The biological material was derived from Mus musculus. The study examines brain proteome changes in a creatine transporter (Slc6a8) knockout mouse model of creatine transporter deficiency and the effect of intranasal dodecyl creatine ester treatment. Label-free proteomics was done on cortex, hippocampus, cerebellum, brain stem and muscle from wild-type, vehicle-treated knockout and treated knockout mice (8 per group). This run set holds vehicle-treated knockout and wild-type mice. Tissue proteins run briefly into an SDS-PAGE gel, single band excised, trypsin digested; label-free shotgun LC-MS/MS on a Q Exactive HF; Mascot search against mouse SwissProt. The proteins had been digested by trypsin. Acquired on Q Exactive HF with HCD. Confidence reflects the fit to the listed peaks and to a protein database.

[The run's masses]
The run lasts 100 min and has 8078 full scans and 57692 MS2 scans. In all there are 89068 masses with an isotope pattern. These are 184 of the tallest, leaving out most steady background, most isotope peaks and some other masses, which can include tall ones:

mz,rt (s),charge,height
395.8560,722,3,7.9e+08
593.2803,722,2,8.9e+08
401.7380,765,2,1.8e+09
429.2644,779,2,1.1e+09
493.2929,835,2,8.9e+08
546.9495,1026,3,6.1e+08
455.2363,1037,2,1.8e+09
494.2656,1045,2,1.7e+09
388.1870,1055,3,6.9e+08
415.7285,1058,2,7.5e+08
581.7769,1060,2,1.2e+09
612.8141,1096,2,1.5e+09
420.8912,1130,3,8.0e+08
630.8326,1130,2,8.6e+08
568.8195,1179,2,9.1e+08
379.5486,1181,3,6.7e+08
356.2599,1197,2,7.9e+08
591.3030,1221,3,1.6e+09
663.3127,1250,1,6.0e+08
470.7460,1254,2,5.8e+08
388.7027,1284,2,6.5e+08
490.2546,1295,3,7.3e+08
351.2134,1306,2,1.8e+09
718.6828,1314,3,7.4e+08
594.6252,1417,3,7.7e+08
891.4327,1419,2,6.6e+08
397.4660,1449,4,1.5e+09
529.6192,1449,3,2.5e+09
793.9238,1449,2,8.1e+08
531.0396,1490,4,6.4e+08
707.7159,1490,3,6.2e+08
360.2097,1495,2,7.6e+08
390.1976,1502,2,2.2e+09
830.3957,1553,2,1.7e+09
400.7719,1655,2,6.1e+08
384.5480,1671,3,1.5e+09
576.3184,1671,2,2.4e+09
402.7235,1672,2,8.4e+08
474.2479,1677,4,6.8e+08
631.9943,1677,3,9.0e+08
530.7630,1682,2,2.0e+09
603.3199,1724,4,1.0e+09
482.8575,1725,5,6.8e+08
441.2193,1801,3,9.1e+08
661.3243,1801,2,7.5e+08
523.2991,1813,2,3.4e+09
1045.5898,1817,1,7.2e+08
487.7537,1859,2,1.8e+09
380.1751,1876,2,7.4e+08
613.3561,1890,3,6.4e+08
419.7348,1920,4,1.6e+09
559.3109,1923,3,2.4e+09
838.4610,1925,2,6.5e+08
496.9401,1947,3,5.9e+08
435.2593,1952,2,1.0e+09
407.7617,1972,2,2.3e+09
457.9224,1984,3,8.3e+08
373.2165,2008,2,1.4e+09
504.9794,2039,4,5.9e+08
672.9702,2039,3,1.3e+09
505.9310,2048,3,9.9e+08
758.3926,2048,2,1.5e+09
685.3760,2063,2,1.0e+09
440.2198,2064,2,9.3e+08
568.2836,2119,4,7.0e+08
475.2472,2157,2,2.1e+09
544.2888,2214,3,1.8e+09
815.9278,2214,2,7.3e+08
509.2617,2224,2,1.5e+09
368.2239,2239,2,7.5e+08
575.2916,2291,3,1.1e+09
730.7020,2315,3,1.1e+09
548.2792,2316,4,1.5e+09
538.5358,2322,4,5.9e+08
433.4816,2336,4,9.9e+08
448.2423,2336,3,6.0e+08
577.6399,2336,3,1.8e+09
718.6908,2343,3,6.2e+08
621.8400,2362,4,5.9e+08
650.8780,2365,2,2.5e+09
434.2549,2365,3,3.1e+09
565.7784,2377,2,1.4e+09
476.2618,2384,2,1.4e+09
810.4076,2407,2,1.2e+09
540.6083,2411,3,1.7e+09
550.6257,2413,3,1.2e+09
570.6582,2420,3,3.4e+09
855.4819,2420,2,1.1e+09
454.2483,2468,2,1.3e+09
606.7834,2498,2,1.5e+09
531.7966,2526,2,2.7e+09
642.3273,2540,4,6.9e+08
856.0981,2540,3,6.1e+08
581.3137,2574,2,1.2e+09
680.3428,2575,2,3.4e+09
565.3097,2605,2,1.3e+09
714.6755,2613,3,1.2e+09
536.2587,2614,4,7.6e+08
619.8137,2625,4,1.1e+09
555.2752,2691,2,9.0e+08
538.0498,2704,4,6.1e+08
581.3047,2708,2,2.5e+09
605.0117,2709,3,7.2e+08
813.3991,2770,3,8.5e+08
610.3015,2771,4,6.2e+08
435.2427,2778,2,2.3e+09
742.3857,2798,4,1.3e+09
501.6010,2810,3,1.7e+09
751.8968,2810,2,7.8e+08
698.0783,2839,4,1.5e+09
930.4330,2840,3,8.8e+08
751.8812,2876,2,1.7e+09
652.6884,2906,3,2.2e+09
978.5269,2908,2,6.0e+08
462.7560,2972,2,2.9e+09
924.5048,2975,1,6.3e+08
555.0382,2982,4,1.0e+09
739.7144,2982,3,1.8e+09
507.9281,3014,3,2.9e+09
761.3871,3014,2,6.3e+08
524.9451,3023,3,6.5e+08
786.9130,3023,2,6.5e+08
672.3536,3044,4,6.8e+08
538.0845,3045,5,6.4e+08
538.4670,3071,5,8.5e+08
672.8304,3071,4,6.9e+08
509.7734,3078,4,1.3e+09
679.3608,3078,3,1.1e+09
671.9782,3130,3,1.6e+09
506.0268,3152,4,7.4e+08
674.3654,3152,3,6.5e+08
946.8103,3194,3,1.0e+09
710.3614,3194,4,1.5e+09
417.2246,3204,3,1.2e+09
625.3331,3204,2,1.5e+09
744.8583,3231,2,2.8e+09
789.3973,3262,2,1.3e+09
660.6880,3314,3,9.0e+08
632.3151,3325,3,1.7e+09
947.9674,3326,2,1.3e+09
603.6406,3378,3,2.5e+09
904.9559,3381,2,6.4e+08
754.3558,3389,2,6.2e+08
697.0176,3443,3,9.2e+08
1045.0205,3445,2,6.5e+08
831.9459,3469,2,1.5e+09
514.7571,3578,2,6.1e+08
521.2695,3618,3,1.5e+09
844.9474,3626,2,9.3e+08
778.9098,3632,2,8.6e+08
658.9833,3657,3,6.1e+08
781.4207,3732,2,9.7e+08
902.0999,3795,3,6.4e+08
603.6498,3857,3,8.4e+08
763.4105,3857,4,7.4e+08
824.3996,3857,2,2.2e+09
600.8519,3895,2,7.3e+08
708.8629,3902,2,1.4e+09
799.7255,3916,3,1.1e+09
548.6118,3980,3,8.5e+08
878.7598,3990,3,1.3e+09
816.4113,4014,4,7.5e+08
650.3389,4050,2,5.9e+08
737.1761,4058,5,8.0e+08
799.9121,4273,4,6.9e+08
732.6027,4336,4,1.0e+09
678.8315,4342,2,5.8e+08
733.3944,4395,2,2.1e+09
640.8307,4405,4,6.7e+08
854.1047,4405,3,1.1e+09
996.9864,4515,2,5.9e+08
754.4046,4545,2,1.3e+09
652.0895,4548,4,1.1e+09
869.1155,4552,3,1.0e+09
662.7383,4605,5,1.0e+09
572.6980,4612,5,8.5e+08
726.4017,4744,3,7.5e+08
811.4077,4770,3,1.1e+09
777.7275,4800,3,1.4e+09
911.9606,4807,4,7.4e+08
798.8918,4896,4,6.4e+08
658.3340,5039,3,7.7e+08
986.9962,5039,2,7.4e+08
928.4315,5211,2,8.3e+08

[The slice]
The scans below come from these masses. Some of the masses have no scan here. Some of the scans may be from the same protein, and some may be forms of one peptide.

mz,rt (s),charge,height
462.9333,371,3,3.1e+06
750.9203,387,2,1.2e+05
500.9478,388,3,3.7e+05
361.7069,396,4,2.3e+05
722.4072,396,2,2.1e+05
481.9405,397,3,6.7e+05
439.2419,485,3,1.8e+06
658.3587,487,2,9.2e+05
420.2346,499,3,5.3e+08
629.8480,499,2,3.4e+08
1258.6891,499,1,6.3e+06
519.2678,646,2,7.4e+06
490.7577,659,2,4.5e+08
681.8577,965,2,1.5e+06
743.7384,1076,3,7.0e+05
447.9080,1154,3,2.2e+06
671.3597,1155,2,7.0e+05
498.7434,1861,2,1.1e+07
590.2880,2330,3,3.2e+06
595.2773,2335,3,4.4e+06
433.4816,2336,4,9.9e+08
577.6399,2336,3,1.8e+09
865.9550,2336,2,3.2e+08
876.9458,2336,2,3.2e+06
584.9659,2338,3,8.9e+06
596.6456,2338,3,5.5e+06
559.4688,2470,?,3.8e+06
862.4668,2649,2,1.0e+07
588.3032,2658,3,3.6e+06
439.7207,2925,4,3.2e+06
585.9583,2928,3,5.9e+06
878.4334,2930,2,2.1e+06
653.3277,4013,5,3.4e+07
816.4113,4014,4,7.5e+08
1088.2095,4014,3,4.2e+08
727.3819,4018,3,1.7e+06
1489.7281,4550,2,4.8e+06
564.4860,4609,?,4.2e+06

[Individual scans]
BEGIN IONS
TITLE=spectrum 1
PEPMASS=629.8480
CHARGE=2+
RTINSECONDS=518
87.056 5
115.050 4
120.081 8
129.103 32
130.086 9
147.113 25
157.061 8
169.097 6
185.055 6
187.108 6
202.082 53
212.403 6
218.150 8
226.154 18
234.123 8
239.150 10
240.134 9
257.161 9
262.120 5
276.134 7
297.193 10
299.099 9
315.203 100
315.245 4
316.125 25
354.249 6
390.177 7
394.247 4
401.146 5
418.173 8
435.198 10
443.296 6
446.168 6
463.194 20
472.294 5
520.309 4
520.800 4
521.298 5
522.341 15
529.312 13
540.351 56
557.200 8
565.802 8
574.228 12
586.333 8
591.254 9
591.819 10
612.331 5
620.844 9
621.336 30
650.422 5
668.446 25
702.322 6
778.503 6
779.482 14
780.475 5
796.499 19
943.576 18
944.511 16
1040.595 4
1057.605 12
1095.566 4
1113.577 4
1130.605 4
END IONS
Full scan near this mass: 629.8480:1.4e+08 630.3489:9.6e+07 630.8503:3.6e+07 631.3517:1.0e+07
Shortlist:
1. SNNFQKPKPAK (99%)
Protein: Myosin-4 (Myh4, Q5SX39) (or a close relative)
Ion assignments: 87.056 = N immonium | 120.081 = F immonium | 129.103 = y1-H2O | 130.086 = y1-NH3 | 147.113 = y1 | 169.097 = PA internal | 185.055 = b2-NH3 | 202.082 = b2 | 218.150 = y2 | 226.154 = KP internal | 234.123 = NF-CO internal | 257.161 = QK internal | 262.120 = NF internal | 276.134 = FQ internal | 297.193 = y3-H2O | 299.099 = b3-NH3 | 315.203 = y3 | 316.125 = b3 | 354.249 = KPK internal | 390.177 = NFQ internal | 394.247 = PKPA internal | 435.198 = a4 | 443.296 = y4 | 446.168 = b4-NH3 | 463.194 = b4 | 472.294 = y8++ | 520.800 = y9-NH3++ | 521.298 = y9-NH3++ M+1 | 529.312 = y9++ | 540.351 = y5 | 574.228 = b5-NH3 | 586.333 = y10++ | 591.254 = b5 | 620.844 = prec-H2O++ | 621.336 = prec-NH3++ | 668.446 = y6 | 702.322 = b6-NH3 | 779.482 = y7-NH3 | 796.499 = y7 | 943.576 = y8 | 1040.595 = y9-NH3 | 1095.566 = b10-NH3

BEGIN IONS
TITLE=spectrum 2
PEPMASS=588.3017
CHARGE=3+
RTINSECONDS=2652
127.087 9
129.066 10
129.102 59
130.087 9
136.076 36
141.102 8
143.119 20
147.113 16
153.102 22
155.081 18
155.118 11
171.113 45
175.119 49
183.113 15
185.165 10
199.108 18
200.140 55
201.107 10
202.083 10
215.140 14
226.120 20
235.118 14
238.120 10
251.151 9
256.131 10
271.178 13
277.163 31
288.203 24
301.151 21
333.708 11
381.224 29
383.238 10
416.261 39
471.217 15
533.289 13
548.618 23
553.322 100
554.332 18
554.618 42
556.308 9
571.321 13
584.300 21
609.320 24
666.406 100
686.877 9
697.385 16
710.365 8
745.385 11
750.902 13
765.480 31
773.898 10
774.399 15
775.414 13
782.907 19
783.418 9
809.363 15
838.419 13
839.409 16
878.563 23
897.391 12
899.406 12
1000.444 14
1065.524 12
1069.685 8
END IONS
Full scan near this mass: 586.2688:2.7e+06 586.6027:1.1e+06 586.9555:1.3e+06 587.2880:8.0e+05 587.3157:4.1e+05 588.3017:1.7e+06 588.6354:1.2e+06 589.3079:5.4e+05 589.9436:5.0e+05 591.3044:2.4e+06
Shortlist:
1. TPGAM[+15.9949]EH[+15.9949]ELVLHQLR (70%)
Protein: Myosin-4 (Myh4, Q5SX39) (or a close relative), if the peptide is right
Ion assignments: 127.087 = PG-CO internal | 129.066 = GA internal | 155.081 = PG internal | 171.113 = a2 | 175.119 = y1 | 199.108 = b2 | 226.120 = PGA internal | 238.120 = b3-H2O | 251.151 = LH internal | 256.131 = b3 | 271.178 = y2-NH3 | 277.163 = y4++ | 288.203 = y2 | 333.708 = y5++ | 383.238 = y6++ | 416.261 = y3 | 553.322 = y4 | 554.618 = y14+++ | 666.406 = y5 | 710.365 = y11-NH3++ | 745.385 = y12-H2O++ | 750.902 = y13-CH4SO++ | 765.480 = y6 | 773.898 = y13-H2O++ | 774.399 = y13-NH3++ | 782.907 = y13++ | 878.563 = y7

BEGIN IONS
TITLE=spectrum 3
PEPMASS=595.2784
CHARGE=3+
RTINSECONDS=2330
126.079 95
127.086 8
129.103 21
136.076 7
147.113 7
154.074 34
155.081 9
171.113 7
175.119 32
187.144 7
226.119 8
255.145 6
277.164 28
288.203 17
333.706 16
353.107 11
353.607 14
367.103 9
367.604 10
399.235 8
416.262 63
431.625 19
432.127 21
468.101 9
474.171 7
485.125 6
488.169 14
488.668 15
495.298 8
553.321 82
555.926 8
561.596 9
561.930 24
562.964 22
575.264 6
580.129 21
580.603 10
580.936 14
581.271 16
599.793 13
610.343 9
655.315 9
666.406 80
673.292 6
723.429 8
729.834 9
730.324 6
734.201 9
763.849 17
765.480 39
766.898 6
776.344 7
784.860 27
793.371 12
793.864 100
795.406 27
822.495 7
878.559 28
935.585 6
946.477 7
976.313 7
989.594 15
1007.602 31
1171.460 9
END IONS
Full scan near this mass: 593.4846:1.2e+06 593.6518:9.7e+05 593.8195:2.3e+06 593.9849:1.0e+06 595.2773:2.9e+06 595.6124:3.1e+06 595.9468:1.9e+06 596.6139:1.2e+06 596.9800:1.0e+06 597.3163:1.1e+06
Shortlist:
1. TPGAMEHELVLHQLR with an iron(III) ion in place of three protons (+52.911 Da); the site is not settled (90%)
Protein: Myosin-4 (Myh4, Q5SX39) (or a close relative)
Ion assignments: 127.086 = PG-CO internal | 155.081 = PG internal | 171.113 = a2 | 175.119 = y1 | 226.119 = PGA internal | 277.164 = y4++ | 288.203 = y2 | 333.706 = y5++ | 399.235 = y3-NH3 | 416.262 = y3 | 495.298 = y8-H2O++ | 553.321 = y4 | 561.596 = y14+++ | 666.406 = y5 | 765.480 = y6 | 878.559 = y7 | 989.594 = y8-H2O | 1007.602 = y8

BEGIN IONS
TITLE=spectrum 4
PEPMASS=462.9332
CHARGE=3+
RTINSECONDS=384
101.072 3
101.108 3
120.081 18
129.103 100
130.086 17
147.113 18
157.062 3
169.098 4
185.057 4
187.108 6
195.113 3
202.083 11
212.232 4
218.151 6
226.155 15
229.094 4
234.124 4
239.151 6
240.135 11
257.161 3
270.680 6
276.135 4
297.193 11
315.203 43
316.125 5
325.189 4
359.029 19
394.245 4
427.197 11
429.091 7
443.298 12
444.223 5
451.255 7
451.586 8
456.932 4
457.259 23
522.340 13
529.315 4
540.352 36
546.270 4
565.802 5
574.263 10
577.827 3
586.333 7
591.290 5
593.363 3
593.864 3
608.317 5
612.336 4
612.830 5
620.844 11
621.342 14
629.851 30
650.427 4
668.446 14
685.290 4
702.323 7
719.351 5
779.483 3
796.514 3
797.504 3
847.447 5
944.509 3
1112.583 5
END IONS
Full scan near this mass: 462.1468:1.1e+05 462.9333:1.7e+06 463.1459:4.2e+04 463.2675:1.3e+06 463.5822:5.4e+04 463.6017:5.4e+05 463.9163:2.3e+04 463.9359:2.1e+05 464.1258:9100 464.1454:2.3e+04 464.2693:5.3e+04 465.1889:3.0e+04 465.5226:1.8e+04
Compared with scan 1, the neutral mass is about 128.10 Da heavier. The peaks in common include that scan's y2, y3, y4, y5, y6, y7, y9++ and y10++. Moved by the same mass: that scan's b3 to 444.223 (b4 here), b4 to 591.290 (b5 here), b5 to 719.351 (b6 here).
Shortlist:
1. KSNNFQKPKPAK (99%)
Protein: Myosin-4 (Myh4, Q5SX39) (or a close relative)
Ion assignments: 101.072 = Q immonium | 101.108 = a1 | 120.081 = F immonium | 129.103 = y1-H2O | 130.086 = y1-NH3 | 147.113 = y1 | 169.098 = PA internal | 202.083 = SN internal | 218.151 = y2 | 226.155 = KP internal | 229.094 = NN internal | 257.161 = QK internal | 270.680 = y5++ | 276.135 = FQ internal | 297.193 = y3-H2O | 315.203 = y3 | 316.125 = SNN internal | 394.245 = PKPA internal | 427.197 = b4-NH3 | 443.298 = y4 | 444.223 = b4 | 456.932 = prec-H2O+++ | 457.259 = prec-NH3+++ | 529.315 = y9++ | 540.352 = y5 | 574.263 = b5-NH3 | 577.827 = y10-NH3++ | 586.333 = y10++ | 591.290 = b5 | 612.336 = b11-NH3++ | 620.844 = b11++ | 621.342 = y11-NH3++ | 629.851 = y11++ | 668.446 = y6 | 702.323 = b6-NH3 | 719.351 = b6 | 779.483 = y7-NH3 | 796.514 = y7 | 847.447 = b7

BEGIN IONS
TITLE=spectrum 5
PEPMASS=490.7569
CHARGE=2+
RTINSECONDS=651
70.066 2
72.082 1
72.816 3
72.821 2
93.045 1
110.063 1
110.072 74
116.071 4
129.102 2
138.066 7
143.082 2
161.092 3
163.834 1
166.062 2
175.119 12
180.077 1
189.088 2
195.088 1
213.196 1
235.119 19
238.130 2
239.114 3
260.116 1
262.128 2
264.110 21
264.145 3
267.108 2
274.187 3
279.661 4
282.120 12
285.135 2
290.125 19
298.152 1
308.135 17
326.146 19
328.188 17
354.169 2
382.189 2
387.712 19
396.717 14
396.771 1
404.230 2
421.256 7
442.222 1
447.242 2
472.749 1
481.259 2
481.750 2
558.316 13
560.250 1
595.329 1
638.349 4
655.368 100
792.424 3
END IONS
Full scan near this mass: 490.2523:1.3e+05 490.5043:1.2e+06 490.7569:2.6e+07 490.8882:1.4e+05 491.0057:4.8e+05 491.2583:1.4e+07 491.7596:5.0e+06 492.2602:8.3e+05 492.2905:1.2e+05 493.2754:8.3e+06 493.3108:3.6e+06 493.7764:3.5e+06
Shortlist:
1. STHPHFVR (99%)
Protein: Myosin-4 (Myh4, Q5SX39) (or a close relative)
Ion assignments: 70.066 = P immonium | 72.082 = V immonium | 110.072 = H immonium | 161.092 = a2 | 175.119 = y1 | 189.088 = b2 | 235.119 = HP internal | 239.114 = TH internal | 274.187 = y2 | 279.661 = y4++ | 285.135 = HF internal | 298.152 = a3 | 308.135 = b3-H2O | 326.146 = b3 | 328.188 = y5++ | 354.169 = b6++ | 382.189 = PHF internal | 396.717 = y6++ | 404.230 = y3-NH3 | 421.256 = y3 | 447.242 = y7++ | 481.259 = PHFV internal | 481.750 = prec-H2O++ | 558.316 = y4 | 655.368 = y5 | 792.424 = y6

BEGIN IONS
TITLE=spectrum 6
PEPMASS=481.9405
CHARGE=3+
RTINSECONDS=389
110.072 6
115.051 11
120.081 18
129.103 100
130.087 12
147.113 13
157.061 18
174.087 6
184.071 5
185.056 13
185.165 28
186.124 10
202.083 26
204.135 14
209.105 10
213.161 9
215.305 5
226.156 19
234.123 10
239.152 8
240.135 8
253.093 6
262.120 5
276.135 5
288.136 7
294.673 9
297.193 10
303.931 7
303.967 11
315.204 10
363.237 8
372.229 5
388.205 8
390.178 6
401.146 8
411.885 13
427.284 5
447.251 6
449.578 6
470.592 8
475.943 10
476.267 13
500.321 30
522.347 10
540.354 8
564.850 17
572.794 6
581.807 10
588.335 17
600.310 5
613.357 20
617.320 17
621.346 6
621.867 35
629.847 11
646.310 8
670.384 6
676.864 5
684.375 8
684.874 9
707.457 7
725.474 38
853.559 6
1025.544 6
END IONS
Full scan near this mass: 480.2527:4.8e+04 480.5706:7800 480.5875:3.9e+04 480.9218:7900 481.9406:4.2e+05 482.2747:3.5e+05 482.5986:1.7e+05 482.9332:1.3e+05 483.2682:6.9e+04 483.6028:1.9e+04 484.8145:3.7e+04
Compared with scan 1, the neutral mass is about 185.12 Da heavier. Recurring here: that scan's b2 and y1. Moved by the same mass, divided by the ion's charge: scan 1's y3 to 500.321 (y5 here), y5 to 725.474 (y7 here), y6 to 853.559 (y8 here), y8++ to 564.850 (y10++ here), y9++ to 621.867 (y11++ here).
Shortlist:
1. SNNFQKPKPAKGK (99%)
Protein: Myosin-4 (Myh4, Q5SX39) (or a close relative)
Ion assignments: 120.081 = F immonium | 129.103 = y1-H2O | 130.087 = y1-NH3 | 147.113 = y1 | 174.087 = a2 | 184.071 = b2-H2O | 185.056 = b2-NH3 | 186.124 = y2-H2O | 202.083 = b2 | 204.135 = y2 | 297.193 = KPA internal | 315.204 = y3-NH3 | 363.237 = y7++ | 390.178 = NFQ internal | 427.284 = y8++ | 475.943 = prec-H2O+++ | 476.267 = prec-NH3+++ | 500.321 = y5 | 564.850 = y10++ | 613.357 = y11-NH3++ | 621.867 = y11++ | 670.384 = y12-NH3++ | 725.474 = y7 | 853.559 = y8

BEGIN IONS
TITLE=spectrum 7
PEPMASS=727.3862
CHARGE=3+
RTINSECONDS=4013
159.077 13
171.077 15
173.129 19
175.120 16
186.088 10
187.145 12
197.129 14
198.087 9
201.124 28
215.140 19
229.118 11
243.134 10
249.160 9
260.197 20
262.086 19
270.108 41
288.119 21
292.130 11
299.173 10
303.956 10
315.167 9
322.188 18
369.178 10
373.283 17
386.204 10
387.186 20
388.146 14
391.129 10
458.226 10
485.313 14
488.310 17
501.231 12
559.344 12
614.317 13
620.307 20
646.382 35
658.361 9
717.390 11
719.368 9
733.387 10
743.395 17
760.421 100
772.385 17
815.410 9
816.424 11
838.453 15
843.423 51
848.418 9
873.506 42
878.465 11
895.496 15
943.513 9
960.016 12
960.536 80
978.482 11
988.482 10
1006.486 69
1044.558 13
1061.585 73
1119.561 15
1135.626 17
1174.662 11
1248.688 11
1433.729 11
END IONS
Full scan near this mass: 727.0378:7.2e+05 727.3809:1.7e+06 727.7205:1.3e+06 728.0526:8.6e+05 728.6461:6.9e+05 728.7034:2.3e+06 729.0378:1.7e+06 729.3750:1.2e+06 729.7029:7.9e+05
Shortlist:
1. GTEVADKAAYLTSLNSADLLK (99%)
Protein: Myosin-4 (Myh4, Q5SX39)
Ion assignments: 159.077 = b2 | 173.129 = SL-CO internal | 187.145 = y3++ | 197.129 = LT-H2O internal | 201.124 = SL internal | 215.140 = LT internal | 229.118 = EV internal | 260.197 = y2 | 270.108 = b3-H2O | 288.119 = b3 | 315.167 = ADK internal | 369.178 = b4-H2O | 373.283 = y3 | 386.204 = ADKA internal | 387.186 = b4 | 388.146 = NSAD internal | 458.226 = b5 | 488.310 = y4 | 559.344 = y5 | 646.382 = y6 | 743.395 = y7-NH3 | 760.421 = y7 | 772.385 = b8 | 843.423 = b9 | 873.506 = y8 | 943.513 = y9-NH3 | 960.536 = y9 | 988.482 = b10-H2O | 1006.486 = b10 | 1044.558 = y10-NH3 | 1061.585 = y10 | 1119.561 = b11 | 1174.662 = y11

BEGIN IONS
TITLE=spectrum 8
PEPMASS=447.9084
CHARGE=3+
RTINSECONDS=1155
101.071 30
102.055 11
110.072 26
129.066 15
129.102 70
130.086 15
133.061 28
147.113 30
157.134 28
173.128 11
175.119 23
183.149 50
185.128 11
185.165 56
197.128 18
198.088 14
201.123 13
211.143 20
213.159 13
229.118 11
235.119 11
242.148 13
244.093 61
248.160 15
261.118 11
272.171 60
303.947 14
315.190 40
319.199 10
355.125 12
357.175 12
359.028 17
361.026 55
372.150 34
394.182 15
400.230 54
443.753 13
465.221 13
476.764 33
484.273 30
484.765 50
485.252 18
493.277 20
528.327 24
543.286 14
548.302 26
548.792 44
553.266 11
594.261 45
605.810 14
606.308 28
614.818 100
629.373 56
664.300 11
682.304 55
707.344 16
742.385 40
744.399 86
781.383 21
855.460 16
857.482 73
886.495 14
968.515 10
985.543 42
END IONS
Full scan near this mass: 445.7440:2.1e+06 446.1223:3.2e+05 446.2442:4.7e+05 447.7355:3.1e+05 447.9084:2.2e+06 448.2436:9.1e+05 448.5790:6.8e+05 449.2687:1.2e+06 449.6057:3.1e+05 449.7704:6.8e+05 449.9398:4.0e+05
Shortlist:
1. IN[+0.9840]QQLDTKQPR (98%)
Protein: Myosin-4 (Myh4, Q5SX39) (or a close relative)
Ion assignments: 101.071 = Q immonium | 175.119 = y1 | 201.123 = a2 | 229.118 = b2 | 242.148 = QL internal | 244.093 = N[+0.9840]Q internal | 272.171 = y2 | 315.190 = y5++ | 357.175 = b3 | 372.150 = N[+0.9840]QQ internal | 400.230 = y3 | 484.273 = y8-H2O++ | 484.765 = y8-NH3++ | 493.277 = y8++ | 528.327 = y4 | 548.302 = y9-H2O++ | 548.792 = y9-NH3++ | 605.810 = y10-H2O++ | 606.308 = y10-NH3++ | 614.818 = y10++ | 629.373 = y5 | 744.399 = y6 | 857.482 = y7 | 968.515 = y8-NH3 | 985.543 = y8

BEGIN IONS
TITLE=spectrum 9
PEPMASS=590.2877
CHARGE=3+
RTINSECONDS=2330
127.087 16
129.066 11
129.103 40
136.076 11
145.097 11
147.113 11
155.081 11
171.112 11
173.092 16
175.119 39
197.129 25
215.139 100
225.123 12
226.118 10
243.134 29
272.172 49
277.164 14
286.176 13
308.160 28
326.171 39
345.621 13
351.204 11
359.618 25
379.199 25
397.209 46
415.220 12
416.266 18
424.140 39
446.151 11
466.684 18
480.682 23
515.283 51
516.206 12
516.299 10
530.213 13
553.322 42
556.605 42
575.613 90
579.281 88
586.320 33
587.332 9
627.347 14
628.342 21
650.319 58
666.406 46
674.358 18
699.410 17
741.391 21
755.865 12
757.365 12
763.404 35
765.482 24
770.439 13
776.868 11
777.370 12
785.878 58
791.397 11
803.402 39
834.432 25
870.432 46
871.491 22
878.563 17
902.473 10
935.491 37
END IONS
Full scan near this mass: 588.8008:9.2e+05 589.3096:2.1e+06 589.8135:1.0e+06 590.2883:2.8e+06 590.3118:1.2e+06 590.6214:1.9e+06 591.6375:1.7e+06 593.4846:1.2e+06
Compared with scan 3, this peptide measures about 14.97 Da lighter. Recurring here: that scan's y1, y3, y4, y4++, y5, y6 and y7. Shifted by that mass, divided by the ion's charge: scan 3's y14+++ to 556.605.
Shortlist:
1. TPGAMEHELVLHQLR with a calcium ion in place of two protons (+37.947 Da); the site is not settled (90%)
Protein: Myosin-4 (Myh4, Q5SX39) (or a close relative)
Ion assignments: 171.112 = a2 | 175.119 = y1 | 277.164 = y4++ | 416.266 = y3 | 446.151 = b8++ | 553.322 = y4 | 556.605 = y14+++ | 666.406 = y5 | 757.365 = y12++ | 765.482 = y6 | 776.868 = y13-H2O++ | 777.370 = y13-NH3++ | 785.878 = y13++ | 878.563 = y7

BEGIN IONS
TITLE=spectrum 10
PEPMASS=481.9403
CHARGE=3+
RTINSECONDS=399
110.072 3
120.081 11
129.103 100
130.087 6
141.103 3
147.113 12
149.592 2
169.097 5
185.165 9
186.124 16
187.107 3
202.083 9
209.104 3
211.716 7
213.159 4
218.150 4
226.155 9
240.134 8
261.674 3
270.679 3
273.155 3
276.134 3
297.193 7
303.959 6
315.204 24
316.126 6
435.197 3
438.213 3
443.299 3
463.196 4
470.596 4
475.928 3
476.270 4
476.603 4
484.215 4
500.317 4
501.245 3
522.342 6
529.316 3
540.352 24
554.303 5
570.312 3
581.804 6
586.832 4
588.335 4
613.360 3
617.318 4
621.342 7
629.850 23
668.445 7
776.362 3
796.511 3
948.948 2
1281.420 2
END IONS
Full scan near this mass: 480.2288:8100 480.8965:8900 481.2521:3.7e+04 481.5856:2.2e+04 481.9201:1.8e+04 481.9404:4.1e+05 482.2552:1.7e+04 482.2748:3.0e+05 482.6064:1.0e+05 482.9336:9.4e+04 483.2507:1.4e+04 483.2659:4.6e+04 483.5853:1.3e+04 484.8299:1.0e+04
Against scan 4, this peptide measures about 57.02 Da heavier. Shared peaks include that scan's y3, y4, y5, y5++, y6, y7, y9++ and y11++. Moved by the same mass: that scan's b4 to 501.245 (b5 here), b6 to 776.362 (b7 here).
Shortlist:
1. GKSNNFQKPKPAK (99%)
Protein: Myosin-4 (Myh4, Q5SX39) (or a close relative)
Ion assignments: 120.081 = F immonium | 129.103 = y1-H2O | 130.087 = y1-NH3 | 147.113 = y1 | 149.592 = y3-NH3++ | 169.097 = b2-NH3 | 186.124 = b2 | 202.083 = SN internal | 218.150 = y2 | 226.155 = KP internal | 270.679 = y5++ | 273.155 = b3 | 276.134 = FQ internal | 297.193 = y3-H2O | 315.204 = y3 | 316.126 = SNN internal | 443.299 = y4 | 463.196 = SNNF internal | 476.270 = prec-NH3+++ | 476.603 = prec-NH3+++ M+1 | 484.215 = b5-NH3 | 501.245 = b5 | 529.316 = y9++ | 540.352 = y5 | 621.342 = y11-NH3++ | 629.850 = y11++ | 668.445 = y6 | 776.362 = b7 | 796.511 = y7

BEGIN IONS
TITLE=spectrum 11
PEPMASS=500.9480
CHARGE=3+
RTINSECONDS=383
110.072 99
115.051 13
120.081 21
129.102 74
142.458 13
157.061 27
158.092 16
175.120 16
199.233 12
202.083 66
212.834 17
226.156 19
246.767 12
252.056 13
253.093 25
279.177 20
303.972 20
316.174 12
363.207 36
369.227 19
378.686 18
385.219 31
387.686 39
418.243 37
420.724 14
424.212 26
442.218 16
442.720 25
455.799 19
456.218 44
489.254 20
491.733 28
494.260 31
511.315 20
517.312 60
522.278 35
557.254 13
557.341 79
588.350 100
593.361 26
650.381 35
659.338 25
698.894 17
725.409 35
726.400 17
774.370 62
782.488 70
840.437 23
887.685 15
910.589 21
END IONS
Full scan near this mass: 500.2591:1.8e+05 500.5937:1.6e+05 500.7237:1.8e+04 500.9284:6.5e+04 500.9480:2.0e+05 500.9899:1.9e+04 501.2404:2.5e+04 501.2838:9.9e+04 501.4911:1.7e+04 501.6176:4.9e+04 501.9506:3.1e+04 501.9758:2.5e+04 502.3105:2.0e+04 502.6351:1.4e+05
Shortlist:
1. SNNFQKPKPAK[+57.0215]GK (35%)
Protein: Myosin-4 (Myh4, Q5SX39) (or a close relative), if the peptide is right
Ion assignments: 120.081 = F immonium | 129.102 = y1-H2O | 202.083 = b2 | 279.177 = y5++ | 455.799 = y8++ | 511.315 = y9-NH3++ | 557.341 = y5 | 593.361 = y10++ | 650.381 = y11++ | 698.894 = y12-NH3++ | 782.488 = y7 | 910.589 = y8

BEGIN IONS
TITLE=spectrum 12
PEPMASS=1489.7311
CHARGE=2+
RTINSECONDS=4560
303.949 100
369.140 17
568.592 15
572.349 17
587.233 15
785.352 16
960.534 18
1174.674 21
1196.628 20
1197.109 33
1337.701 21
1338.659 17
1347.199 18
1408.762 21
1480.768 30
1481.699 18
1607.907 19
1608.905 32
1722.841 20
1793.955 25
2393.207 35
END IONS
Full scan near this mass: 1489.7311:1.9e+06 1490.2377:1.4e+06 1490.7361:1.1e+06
Shortlist:
1. EEQAEPDGTEVADKAAYLTSLNSADLLK (60%)
Protein: Myosin-4 (Myh4, Q5SX39), if the peptide is right
Ion assignments: 369.140 = b3-H2O | 587.233 = b5 | 960.534 = y9 | 1174.674 = y11 | 1196.628 = y23++ | 1408.762 = y13 | 1607.907 = y15 | 1608.905 = y15 M+1 | 1793.955 = y17

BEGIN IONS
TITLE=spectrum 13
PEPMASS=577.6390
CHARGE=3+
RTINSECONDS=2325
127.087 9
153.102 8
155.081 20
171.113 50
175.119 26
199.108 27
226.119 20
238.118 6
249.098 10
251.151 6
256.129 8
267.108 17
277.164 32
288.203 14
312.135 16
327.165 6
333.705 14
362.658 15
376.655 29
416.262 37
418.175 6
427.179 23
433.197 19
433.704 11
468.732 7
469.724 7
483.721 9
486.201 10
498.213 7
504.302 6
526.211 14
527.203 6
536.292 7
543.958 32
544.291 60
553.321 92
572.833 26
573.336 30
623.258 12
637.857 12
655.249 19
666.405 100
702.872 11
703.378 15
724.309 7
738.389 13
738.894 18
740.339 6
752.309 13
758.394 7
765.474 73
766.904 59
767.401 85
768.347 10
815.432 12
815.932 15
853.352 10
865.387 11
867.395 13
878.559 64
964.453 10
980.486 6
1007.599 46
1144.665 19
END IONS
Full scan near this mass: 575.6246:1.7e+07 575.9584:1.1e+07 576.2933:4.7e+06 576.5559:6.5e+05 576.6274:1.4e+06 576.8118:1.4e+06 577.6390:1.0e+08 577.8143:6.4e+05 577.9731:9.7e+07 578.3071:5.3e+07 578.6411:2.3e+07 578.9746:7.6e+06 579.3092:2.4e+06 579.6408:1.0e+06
Relative to scan 9, this peptide measures about 37.95 Da lighter. Shared peaks include that scan's y1, y3, y4, y4++, y5, y6 and y7. Moved by the same mass, divided by the ion's charge: that scan's b8++ to 427.179, y12++ to 738.389, y13++ to 766.904, y14+++ to 543.958.
Shortlist:
1. TPGAMEHELVLHQLR (99%)
Protein: Myosin-4 (Myh4, Q5SX39) (or a close relative)
Ion assignments: 127.087 = PG-CO internal | 155.081 = PG internal | 171.113 = a2 | 175.119 = y1 | 199.108 = b2 | 226.119 = PGA internal | 238.118 = b3-H2O | 249.098 = EH-H2O internal | 251.151 = LH internal | 256.129 = b3 | 267.108 = EH internal | 277.164 = y4++ | 288.203 = y2 | 327.165 = b4 | 333.705 = y5++ | 362.658 = b7++ | 416.262 = y3 | 418.175 = b8-H2O++ | 427.179 = b8++ | 483.721 = b9++ | 486.201 = PGAME internal | 504.302 = y8++ | 536.292 = y4-NH3 | 543.958 = y14+++ | 544.291 = y14+++ M+1 | 553.321 = y4 | 572.833 = y9++ | 573.336 = y9++ M+1 | 623.258 = PGAMEH internal | 666.405 = y5 | 702.872 = y11++ | 703.378 = y11++ M+1 | 724.309 = b7 | 738.389 = y12++ | 738.894 = y12++ M+1 | 758.394 = y13-NH3++ | 765.474 = y6 | 766.904 = y13++ | 767.401 = y13++ M+1 | 815.432 = y14++ | 815.932 = y14++ M+1 | 853.352 = b8 | 878.559 = y7 | 1007.599 = y8 | 1144.665 = y9

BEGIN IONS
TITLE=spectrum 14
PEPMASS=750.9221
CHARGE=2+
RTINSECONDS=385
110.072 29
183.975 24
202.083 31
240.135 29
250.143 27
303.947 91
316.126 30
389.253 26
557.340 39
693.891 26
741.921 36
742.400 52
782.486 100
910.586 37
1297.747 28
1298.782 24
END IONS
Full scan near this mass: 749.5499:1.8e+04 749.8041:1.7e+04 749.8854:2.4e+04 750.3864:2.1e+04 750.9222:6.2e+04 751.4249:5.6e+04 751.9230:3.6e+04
Against scan 6, the neutral mass is about 57.03 Da heavier. The peaks in common include that scan's b2. Shifted by that mass: scan 6's y5 to 557.340, y7 to 782.486, y8 to 910.586.
Shortlist:
1. SNNFQKPKPAK[+57.0215]GK (70%)
Protein: Myosin-4 (Myh4, Q5SX39) (or a close relative), if the peptide is right
Ion assignments: 202.083 = b2 | 316.126 = b3 | 389.253 = y3 | 557.340 = y5 | 741.921 = prec-H2O++ | 742.400 = prec-NH3++ | 782.486 = y7 | 910.586 = y8

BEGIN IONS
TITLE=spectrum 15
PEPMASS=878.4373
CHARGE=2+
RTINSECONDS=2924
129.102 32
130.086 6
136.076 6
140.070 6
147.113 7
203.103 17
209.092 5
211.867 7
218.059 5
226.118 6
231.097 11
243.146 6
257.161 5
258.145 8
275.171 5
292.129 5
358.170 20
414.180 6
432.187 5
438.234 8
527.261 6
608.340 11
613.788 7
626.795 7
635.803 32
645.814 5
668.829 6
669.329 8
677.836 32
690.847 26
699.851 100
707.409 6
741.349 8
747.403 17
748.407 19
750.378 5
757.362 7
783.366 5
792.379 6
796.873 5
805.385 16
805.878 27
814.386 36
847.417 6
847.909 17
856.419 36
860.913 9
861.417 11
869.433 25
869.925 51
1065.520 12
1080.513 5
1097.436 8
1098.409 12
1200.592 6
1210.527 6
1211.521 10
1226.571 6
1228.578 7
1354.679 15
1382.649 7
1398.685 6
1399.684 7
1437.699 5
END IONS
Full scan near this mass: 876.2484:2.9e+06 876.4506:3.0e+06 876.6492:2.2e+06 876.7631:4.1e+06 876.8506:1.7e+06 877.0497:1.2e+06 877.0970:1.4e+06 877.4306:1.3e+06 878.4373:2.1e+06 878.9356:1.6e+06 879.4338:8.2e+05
Shortlist:
1. NKDPLNETVVGLYQK with a potassium ion in place of a proton (+37.956 Da); the site is not settled (90%)
Protein: Myosin-4 (Myh4, Q5SX39) (or a close relative)
Ion assignments: 129.102 = y1-H2O | 130.086 = y1-NH3 | 136.076 = Y immonium | 147.113 = y1 | 226.118 = b2-NH3 | 243.146 = b2 | 257.161 = y2-H2O | 258.145 = y2-NH3 | 275.171 = y2 | 358.170 = b3 | 438.234 = y3 | 608.340 = y5 | 690.847 = y12-H2O++ | 699.851 = y12++ | 707.409 = y6 | 741.349 = b13++ | 757.362 = y13++ | 796.873 = b14-NH3++ | 805.385 = b14++ | 869.433 = prec-H2O++ | 869.925 = prec-NH3++ | 1398.685 = y12 | 1399.684 = y12 M+1

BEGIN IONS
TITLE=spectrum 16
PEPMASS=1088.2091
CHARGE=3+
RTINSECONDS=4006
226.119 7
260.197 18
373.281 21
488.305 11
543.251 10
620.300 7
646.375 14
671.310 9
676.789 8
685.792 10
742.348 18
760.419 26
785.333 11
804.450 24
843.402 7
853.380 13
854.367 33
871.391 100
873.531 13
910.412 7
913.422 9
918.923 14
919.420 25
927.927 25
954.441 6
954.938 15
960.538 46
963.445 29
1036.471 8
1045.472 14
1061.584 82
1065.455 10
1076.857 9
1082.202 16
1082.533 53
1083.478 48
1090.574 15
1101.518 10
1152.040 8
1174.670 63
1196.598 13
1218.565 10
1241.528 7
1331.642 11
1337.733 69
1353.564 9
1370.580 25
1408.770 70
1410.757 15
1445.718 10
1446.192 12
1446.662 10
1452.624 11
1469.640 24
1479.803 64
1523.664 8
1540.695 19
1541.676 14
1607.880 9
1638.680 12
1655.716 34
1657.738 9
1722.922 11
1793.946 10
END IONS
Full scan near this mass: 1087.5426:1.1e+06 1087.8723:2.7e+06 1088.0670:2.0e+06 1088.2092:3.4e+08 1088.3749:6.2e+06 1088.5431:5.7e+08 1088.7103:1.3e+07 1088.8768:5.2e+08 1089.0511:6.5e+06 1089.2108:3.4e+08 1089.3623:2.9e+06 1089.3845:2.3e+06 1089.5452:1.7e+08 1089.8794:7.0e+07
Compared with scan 7, the neutral mass is about 1082.47 Da heavier. The peaks in common include scan 7's y2, y3, y4, y6, y7, y9, y10 and y11. Shifted by that mass: scan 7's b2 to 1241.528 (b11 here), b3 to 1370.580 (b12 here), b4 to 1469.640 (b13 here), b5 to 1540.695 (b14 here).
Shortlist:
1. QREEQAEPDGTEVADKAAYLTSLNSADLLK (99%)
Protein: Myosin-4 (Myh4, Q5SX39)
Ion assignments: 260.197 = y2 | 373.281 = y3 | 488.305 = y4 | 543.251 = b4 | 646.375 = y6 | 671.310 = b5 | 676.789 = b12-H2O++ | 685.792 = b12++ | 742.348 = b6 | 760.419 = y7 | 804.450 = y15++ | 853.380 = b7-H2O | 854.367 = b7-NH3 | 871.391 = b7 | 918.923 = b17-H2O++ | 919.420 = b17-NH3++ | 927.927 = b17++ | 954.441 = b18-H2O++ | 954.938 = b18-NH3++ | 960.538 = y9 | 963.445 = b18++ | 1036.471 = b19-NH3++ | 1061.584 = y10 | 1065.455 = b9-H2O | 1082.202 = prec-H2O+++ | 1082.533 = prec-NH3+++ | 1083.478 = b9 | 1090.574 = y21++ | 1101.518 = b20++ | 1152.040 = b21++ | 1174.670 = y11 | 1241.528 = b11 | 1337.733 = y12 | 1353.564 = b12-NH3 | 1370.580 = b12 | 1408.770 = y13 | 1452.624 = b13-NH3 | 1469.640 = b13 | 1479.803 = y14 | 1523.664 = b14-NH3 | 1540.695 = b14 | 1638.680 = b15-NH3 | 1655.716 = b15 | 1722.922 = y16 | 1793.946 = y17

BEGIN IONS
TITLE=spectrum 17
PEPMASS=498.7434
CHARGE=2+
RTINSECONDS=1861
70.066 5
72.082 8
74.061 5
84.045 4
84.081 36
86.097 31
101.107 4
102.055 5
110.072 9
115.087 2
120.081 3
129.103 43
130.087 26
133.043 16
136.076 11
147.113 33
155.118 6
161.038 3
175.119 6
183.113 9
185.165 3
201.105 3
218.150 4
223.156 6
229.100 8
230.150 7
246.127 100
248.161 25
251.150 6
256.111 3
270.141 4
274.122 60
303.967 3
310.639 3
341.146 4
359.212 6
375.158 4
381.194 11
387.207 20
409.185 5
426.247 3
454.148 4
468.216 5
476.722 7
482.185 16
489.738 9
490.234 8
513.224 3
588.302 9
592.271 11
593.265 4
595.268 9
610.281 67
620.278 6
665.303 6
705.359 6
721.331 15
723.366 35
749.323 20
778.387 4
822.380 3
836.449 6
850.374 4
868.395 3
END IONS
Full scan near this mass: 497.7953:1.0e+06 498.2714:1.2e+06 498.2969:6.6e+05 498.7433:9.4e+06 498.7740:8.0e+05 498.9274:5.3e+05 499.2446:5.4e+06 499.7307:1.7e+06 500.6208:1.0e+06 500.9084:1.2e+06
Shortlist:
1. C[+57.0215]IIPNETK + a sodium ion in place of a proton (+21.982 Da) (site open) (45%)
2. C[+57.0215]LIPNETK, carrying a sodium ion in place of a proton (+21.982 Da) at an undetermined site (45%)
Protein: Myosin-4 (Myh4, Q5SX39) (or a close relative)
Ion assignments, taking the likeliest candidate: 70.066 = P immonium | 74.061 = T immonium | 84.081 = K-NH3 immonium | 86.097 = L/I immonium | 101.107 = K immonium | 129.103 = y1-H2O | 130.087 = y1-NH3 | 133.043 = a1 | 147.113 = y1 | 230.150 = y2-H2O | 246.127 = a2 | 248.161 = y2 | 256.111 = b2-H2O | 274.122 = b2 | 359.212 = a3 | 387.207 = b3 | 489.738 = prec-H2O++ | 490.234 = prec-NH3++ | 513.224 = y4 | 592.271 = y5-H2O | 610.281 = y5 | 705.359 = y6-H2O | 721.331 = a6 | 723.366 = y6 | 749.323 = b6 | 822.380 = a7 | 836.449 = y7 | 850.374 = b7

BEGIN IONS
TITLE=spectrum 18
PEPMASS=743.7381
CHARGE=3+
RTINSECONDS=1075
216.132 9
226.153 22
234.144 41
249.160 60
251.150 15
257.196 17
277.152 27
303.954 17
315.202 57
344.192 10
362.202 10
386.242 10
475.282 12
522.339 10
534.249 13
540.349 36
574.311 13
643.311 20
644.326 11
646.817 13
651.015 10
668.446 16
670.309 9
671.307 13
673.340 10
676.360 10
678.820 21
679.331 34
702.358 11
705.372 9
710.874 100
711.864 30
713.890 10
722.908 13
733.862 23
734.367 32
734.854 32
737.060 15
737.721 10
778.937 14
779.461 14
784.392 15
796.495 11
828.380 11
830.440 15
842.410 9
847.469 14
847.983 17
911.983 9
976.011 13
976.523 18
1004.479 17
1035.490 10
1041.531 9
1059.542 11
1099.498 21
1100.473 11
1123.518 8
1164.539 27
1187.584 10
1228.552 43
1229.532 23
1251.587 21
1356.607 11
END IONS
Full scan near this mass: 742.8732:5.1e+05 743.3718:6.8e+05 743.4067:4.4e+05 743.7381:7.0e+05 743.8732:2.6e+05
Shortlist:
1. LYEQHLGKSNNFQKPKPAK with an M+2 precursor (75%)
2. LYEQHLGKSN[+0.9840]NFQKPKPAK with an M+1 precursor (5%)
3. LYEQHLGKSNN[+0.9840]FQKPKPAK with an M+1 precursor (5%)
Protein: Myosin-4 (Myh4, Q5SX39) (or a close relative)
Ion assignments, taking the likeliest candidate: 249.160 = a2 | 277.152 = b2 | 315.202 = y3 | 534.249 = b4 | 540.349 = y5 | 643.311 = a5 | 651.015 = y17+++ | 668.446 = y6 | 671.307 = b5 | 705.372 = y18+++ | 713.890 = y13-NH3++ | 737.060 = prec-H2O+++ | 778.937 = y14++ | 779.461 = y7-NH3 | 784.392 = b6 | 796.495 = y7 | 847.469 = y15++ | 976.011 = y17++

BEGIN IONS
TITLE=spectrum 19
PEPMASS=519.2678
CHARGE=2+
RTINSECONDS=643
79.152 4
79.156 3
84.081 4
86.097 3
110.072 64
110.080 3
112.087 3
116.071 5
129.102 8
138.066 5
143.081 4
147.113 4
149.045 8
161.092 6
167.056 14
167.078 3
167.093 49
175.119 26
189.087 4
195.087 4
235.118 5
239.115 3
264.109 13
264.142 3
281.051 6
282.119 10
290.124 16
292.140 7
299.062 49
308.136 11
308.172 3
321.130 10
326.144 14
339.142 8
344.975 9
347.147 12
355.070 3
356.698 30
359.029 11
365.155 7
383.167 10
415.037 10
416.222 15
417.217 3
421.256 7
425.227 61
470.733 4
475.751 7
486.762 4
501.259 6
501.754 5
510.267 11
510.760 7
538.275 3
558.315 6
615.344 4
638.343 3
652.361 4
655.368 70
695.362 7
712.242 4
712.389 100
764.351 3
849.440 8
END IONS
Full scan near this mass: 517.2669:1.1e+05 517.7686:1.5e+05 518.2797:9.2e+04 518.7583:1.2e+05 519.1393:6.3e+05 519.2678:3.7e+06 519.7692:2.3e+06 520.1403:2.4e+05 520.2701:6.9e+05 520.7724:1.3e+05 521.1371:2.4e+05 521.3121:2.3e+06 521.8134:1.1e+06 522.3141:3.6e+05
Against scan 5, the neutral mass is about 57.02 Da heavier. Recurring here: that scan's b2, b3, y1 and y3. Shifted by that mass, divided by the ion's charge: that scan's y4++ to 308.172, y5 to 712.389, y5++ to 356.698, y6 to 849.440, y6++ to 425.227.
Shortlist:
1. STHPH[+57.0215]FVR (70%)
Protein: Myosin-4 (Myh4, Q5SX39) (or a close relative), if the peptide is right
Ion assignments: 110.072 = H immonium | 112.087 = R-NH3 immonium | 161.092 = a2 | 175.119 = y1 | 189.087 = b2 | 235.118 = HP internal | 239.115 = TH internal | 292.140 = PH[+57.0215] internal | 308.136 = b3-H2O | 308.172 = y4++ | 326.144 = b3 | 356.698 = y5++ | 421.256 = y3 | 425.227 = y6++ | 475.751 = y7++ | 510.267 = prec-H2O++ | 538.275 = PH[+57.0215]FV internal | 695.362 = y5-NH3 | 712.389 = y5 | 764.351 = b6 | 849.440 = y6

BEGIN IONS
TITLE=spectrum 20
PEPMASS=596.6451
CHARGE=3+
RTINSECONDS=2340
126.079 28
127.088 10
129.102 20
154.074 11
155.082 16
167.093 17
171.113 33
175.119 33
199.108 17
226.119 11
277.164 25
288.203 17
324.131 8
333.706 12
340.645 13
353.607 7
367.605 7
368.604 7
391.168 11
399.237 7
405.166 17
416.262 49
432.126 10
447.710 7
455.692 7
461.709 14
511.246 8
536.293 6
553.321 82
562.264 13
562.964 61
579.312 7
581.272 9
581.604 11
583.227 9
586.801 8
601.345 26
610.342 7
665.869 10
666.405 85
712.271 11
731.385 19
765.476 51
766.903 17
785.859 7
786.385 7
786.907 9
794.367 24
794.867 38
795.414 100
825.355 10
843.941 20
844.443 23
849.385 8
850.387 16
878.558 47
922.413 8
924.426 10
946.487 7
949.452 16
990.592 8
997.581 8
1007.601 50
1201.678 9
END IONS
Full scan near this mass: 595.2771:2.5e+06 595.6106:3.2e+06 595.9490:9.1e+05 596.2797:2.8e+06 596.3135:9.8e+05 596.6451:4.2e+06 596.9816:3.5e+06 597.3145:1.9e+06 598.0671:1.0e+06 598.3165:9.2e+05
Relative to scan 13, this peptide measures about 57.02 Da heavier. The peaks in common include scan 13's y3, y4, y4++, y5, y5++, y6, y7 and y8. Shifted by that mass, divided by the ion's charge: that scan's b7++ to 391.168, b8++ to 455.692, y9 to 1201.678, y9++ to 601.345, y11++ to 731.385.
Shortlist:
1. TPGAMEH[+57.0215]ELVLHQLR (75%)
Protein: Myosin-4 (Myh4, Q5SX39) (or a close relative), if the peptide is right
Ion assignments: 127.088 = PG-CO internal | 155.082 = PG internal | 171.113 = a2 | 175.119 = y1 | 199.108 = b2 | 226.119 = PGA internal | 277.164 = y4++ | 288.203 = y2 | 324.131 = EH[+57.0215] internal | 333.706 = y5++ | 391.168 = b7++ | 399.237 = y3-NH3 | 416.262 = y3 | 455.692 = b8++ | 536.293 = y4-NH3 | 553.321 = y4 | 562.964 = y14+++ | 601.345 = y9++ | 665.869 = y10++ | 666.405 = y5 | 731.385 = y11++ | 765.476 = y6 | 766.903 = y12++ | 786.907 = y13-NH3++ | 795.414 = y13++ | 843.941 = y14++ | 844.443 = y14++ M+1 | 878.558 = y7 | 1007.601 = y8 | 1201.678 = y9

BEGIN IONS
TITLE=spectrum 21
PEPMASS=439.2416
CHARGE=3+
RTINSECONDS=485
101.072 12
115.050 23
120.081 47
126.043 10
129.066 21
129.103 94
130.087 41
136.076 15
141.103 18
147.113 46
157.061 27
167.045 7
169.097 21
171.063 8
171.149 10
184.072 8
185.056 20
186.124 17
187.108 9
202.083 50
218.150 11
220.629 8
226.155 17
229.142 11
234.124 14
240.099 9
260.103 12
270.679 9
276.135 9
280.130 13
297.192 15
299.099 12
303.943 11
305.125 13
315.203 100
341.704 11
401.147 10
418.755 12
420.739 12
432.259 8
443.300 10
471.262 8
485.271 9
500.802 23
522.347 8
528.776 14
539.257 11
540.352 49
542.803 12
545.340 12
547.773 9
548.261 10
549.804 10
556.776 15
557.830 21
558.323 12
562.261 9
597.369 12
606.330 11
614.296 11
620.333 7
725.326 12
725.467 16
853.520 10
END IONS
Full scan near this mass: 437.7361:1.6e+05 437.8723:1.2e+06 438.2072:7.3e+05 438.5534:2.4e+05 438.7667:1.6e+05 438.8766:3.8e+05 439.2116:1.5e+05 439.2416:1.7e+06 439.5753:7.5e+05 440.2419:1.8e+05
Compared with scan 1, the neutral mass is about 57.02 Da heavier. The peaks in common include that scan's b2, y1, y2, y3, y4 and y5. Moved by the same mass, divided by the ion's charge: that scan's y6 to 725.467, y7 to 853.520, y8++ to 500.802.
Shortlist:
1. SNNFQK[+57.0215]PKPAK (90%)
Protein: Myosin-4 (Myh4, Q5SX39) (or a close relative)
Ion assignments: 101.072 = Q immonium | 120.081 = F immonium | 129.103 = y1-H2O | 130.087 = y1-NH3 | 141.103 = PA-CO internal | 147.113 = y1 | 169.097 = PA internal | 184.072 = b2-H2O | 185.056 = b2-NH3 | 202.083 = b2 | 218.150 = y2 | 226.155 = PK internal | 270.679 = y5++ | 276.135 = FQ internal | 297.192 = y3-H2O | 299.099 = b3-NH3 | 315.203 = y3 | 418.755 = y7-NH3++ | 443.300 = y4 | 500.802 = y8++ | 540.352 = y5 | 606.330 = y10-NH3++ | 725.467 = y6 | 853.520 = y7

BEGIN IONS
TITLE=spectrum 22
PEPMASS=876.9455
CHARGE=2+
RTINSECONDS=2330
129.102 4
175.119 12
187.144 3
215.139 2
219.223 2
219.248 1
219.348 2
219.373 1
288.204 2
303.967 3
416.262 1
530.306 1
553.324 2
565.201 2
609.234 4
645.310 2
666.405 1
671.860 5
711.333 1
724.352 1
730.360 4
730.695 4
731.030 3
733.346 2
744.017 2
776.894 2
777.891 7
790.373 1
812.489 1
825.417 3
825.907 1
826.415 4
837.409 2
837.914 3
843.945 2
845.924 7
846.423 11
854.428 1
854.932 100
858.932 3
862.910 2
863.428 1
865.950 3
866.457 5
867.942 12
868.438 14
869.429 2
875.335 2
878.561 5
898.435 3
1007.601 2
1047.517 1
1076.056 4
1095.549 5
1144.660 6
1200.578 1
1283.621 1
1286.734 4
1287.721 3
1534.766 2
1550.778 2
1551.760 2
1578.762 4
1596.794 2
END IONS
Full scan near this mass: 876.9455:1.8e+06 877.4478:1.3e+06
Against scan 13, the neutral mass is about 21.98 Da heavier. Shared peaks include that scan's y1, y2, y3, y4, y5, y7, y8 and y9. Moved by the same mass, divided by the ion's charge: that scan's b8 to 875.335, y13++ to 777.891, y14++ to 826.415.
Shortlist:
1. TPGAMEHELVLHQLR and a sodium ion in place of a proton (+21.982 Da), position not fixed by the fragments (90%)
Protein: Myosin-4 (Myh4, Q5SX39) (or a close relative)
Ion assignments: 175.119 = y1 | 288.204 = y2 | 416.262 = y3 | 553.324 = y4 | 609.234 = b6 | 666.405 = y5 | 724.352 = b13-H2O++ | 733.346 = b13++ | 777.891 = y13++ | 826.415 = y14++ | 867.942 = prec-H2O++ | 868.438 = prec-NH3++ | 875.335 = b8 | 878.561 = y7 | 1007.601 = y8 | 1144.660 = y9 | 1200.578 = b11 | 1550.778 = a14 | 1578.762 = b14

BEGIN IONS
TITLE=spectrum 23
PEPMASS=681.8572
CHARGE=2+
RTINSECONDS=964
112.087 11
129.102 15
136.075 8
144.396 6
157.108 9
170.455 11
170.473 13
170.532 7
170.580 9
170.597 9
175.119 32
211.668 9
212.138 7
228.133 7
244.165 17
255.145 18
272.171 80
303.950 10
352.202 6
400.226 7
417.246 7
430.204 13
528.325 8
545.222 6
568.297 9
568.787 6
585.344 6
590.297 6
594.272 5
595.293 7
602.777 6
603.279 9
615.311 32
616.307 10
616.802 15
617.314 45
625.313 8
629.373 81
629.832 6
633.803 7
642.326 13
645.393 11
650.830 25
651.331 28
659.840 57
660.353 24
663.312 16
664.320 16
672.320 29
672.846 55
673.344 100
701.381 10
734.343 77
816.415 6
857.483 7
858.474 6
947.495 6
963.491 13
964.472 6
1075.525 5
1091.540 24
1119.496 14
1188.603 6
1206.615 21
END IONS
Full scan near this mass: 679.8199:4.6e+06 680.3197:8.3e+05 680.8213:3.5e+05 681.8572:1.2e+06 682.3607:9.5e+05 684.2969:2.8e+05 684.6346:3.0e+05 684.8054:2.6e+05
Relative to scan 8, the neutral mass is about 21.00 Da heavier. The peaks in common include that scan's y1, y2, y3, y4 and y5. Moved by the same mass, divided by the ion's charge: scan 8's y10++ to 625.313.
Shortlist:
1. INQQLDTKQPR with a sodium ion in place of a proton (+21.982 Da) (unlocalised) (90%)
Protein: Myosin-4 (Myh4, Q5SX39) (or a close relative)
Ion assignments: 112.087 = R-NH3 immonium | 157.108 = y1-H2O | 175.119 = y1 | 228.133 = b2 | 255.145 = y2-NH3 | 272.171 = y2 | 400.226 = y3 | 528.325 = y4 | 568.297 = y9++ | 616.307 = y10-H2O++ | 616.802 = y10-NH3++ | 625.313 = y10++ | 629.373 = y5 | 672.846 = prec-H2O++ | 673.344 = prec-NH3++ | 734.343 = b6 | 963.491 = b8 | 1091.540 = b9 | 1188.603 = b10

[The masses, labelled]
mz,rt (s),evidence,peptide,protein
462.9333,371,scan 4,KSNNFQKPKPAK,Myh4 (or a close relative)
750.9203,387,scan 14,SNNFQKPKPAK[+57.0215]GK (uncertain),"Myh4 (or a close relative), if the peptide is right"
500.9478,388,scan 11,SNNFQKPKPAK[+57.0215]GK (only a guess),"Myh4 (or a close relative), if the peptide is right"
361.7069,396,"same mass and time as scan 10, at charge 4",GKSNNFQKPKPAK,Myh4 (or a close relative)
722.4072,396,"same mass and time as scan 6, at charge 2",SNNFQKPKPAKGK,Myh4 (or a close relative)
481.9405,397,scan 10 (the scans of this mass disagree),GKSNNFQKPKPAK,Myh4 (or a close relative)
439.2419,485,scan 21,SNNFQK[+57.0215]PKPAK,Myh4 (or a close relative)
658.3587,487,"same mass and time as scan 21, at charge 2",SNNFQK[+57.0215]PKPAK,Myh4 (or a close relative)
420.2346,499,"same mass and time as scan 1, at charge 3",SNNFQKPKPAK,Myh4 (or a close relative)
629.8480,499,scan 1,SNNFQKPKPAK,Myh4 (or a close relative)
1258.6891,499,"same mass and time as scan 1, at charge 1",SNNFQKPKPAK,Myh4 (or a close relative)
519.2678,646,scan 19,STHPH[+57.0215]FVR (uncertain),"Myh4 (or a close relative), if the peptide is right"
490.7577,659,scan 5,STHPHFVR,Myh4 (or a close relative)
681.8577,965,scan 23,"INQQLDTKQPR, carrying a sodium ion in place of a proton (+21.982 Da) at an undetermined site",Myh4 (or a close relative)
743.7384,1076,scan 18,LYEQHLGKSNNFQKPKPAK with an M+2 precursor (uncertain),Myh4 (or a close relative)
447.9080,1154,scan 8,IN[+0.9840]QQLDTKQPR,Myh4 (or a close relative)
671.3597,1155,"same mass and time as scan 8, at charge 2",IN[+0.9840]QQLDTKQPR,Myh4 (or a close relative)
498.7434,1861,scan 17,"C[+57.0215]IIPNETK, carrying a sodium ion in place of a proton (+21.982 Da) at an undetermined site (I or L uncertain)",Myh4 (or a close relative)
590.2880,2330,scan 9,TPGAMEHELVLHQLR with a calcium ion in place of two protons (+37.947 Da) (unlocalised),Myh4 (or a close relative)
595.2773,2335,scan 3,"TPGAMEHELVLHQLR, carrying an iron(III) ion in place of three protons (+52.911 Da) at an undetermined site",Myh4 (or a close relative)
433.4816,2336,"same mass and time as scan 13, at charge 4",TPGAMEHELVLHQLR,Myh4 (or a close relative)
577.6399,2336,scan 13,TPGAMEHELVLHQLR,Myh4 (or a close relative)
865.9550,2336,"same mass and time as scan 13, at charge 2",TPGAMEHELVLHQLR,Myh4 (or a close relative)
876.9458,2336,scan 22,"TPGAMEHELVLHQLR, carrying a sodium ion in place of a proton (+21.982 Da) at an undetermined site",Myh4 (or a close relative)
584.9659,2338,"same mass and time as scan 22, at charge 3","TPGAMEHELVLHQLR plus a sodium ion in place of a proton (+21.982 Da), site not determined",Myh4 (or a close relative)
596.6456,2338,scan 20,TPGAMEH[+57.0215]ELVLHQLR (uncertain),"Myh4 (or a close relative), if the peptide is right"
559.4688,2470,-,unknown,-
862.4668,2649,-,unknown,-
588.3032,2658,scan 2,TPGAM[+15.9949]EH[+15.9949]ELVLHQLR (uncertain),"Myh4 (or a close relative), if the peptide is right"
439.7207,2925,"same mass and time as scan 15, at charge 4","NKDPLNETVVGLYQK, carrying a potassium ion in place of a proton (+37.956 Da) at an undetermined site",Myh4 (or a close relative)
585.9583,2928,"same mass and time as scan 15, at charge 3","NKDPLNETVVGLYQK plus a potassium ion in place of a proton (+37.956 Da), site not determined",Myh4 (or a close relative)
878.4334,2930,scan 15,NKDPLNETVVGLYQK with a potassium ion in place of a proton (+37.956 Da) (unlocalised),Myh4 (or a close relative)
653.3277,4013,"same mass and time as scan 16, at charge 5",QREEQAEPDGTEVADKAAYLTSLNSADLLK,Myh4
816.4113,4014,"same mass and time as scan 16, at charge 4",QREEQAEPDGTEVADKAAYLTSLNSADLLK,Myh4
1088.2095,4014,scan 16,QREEQAEPDGTEVADKAAYLTSLNSADLLK,Myh4
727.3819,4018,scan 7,GTEVADKAAYLTSLNSADLLK,Myh4
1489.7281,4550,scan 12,EEQAEPDGTEVADKAAYLTSLNSADLLK (uncertain),"Myh4, if the peptide is right"
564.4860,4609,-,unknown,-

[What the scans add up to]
- Scans 1, 3, 4, 5, 6, 7, 8, 9, 10, 13, 15, 16, 17, 18, 21, 22 and 23: 12 peptides of Myosin-4 (Myh4, Q5SX39). These scans cover residues 371-400, 446-456, 555-575, 600-614 and 668-698 of its 1939 residues. 10 of the peptides could also come from a close relative. Scans 2, 11, 12, 14, 19 and 20 may belong here too.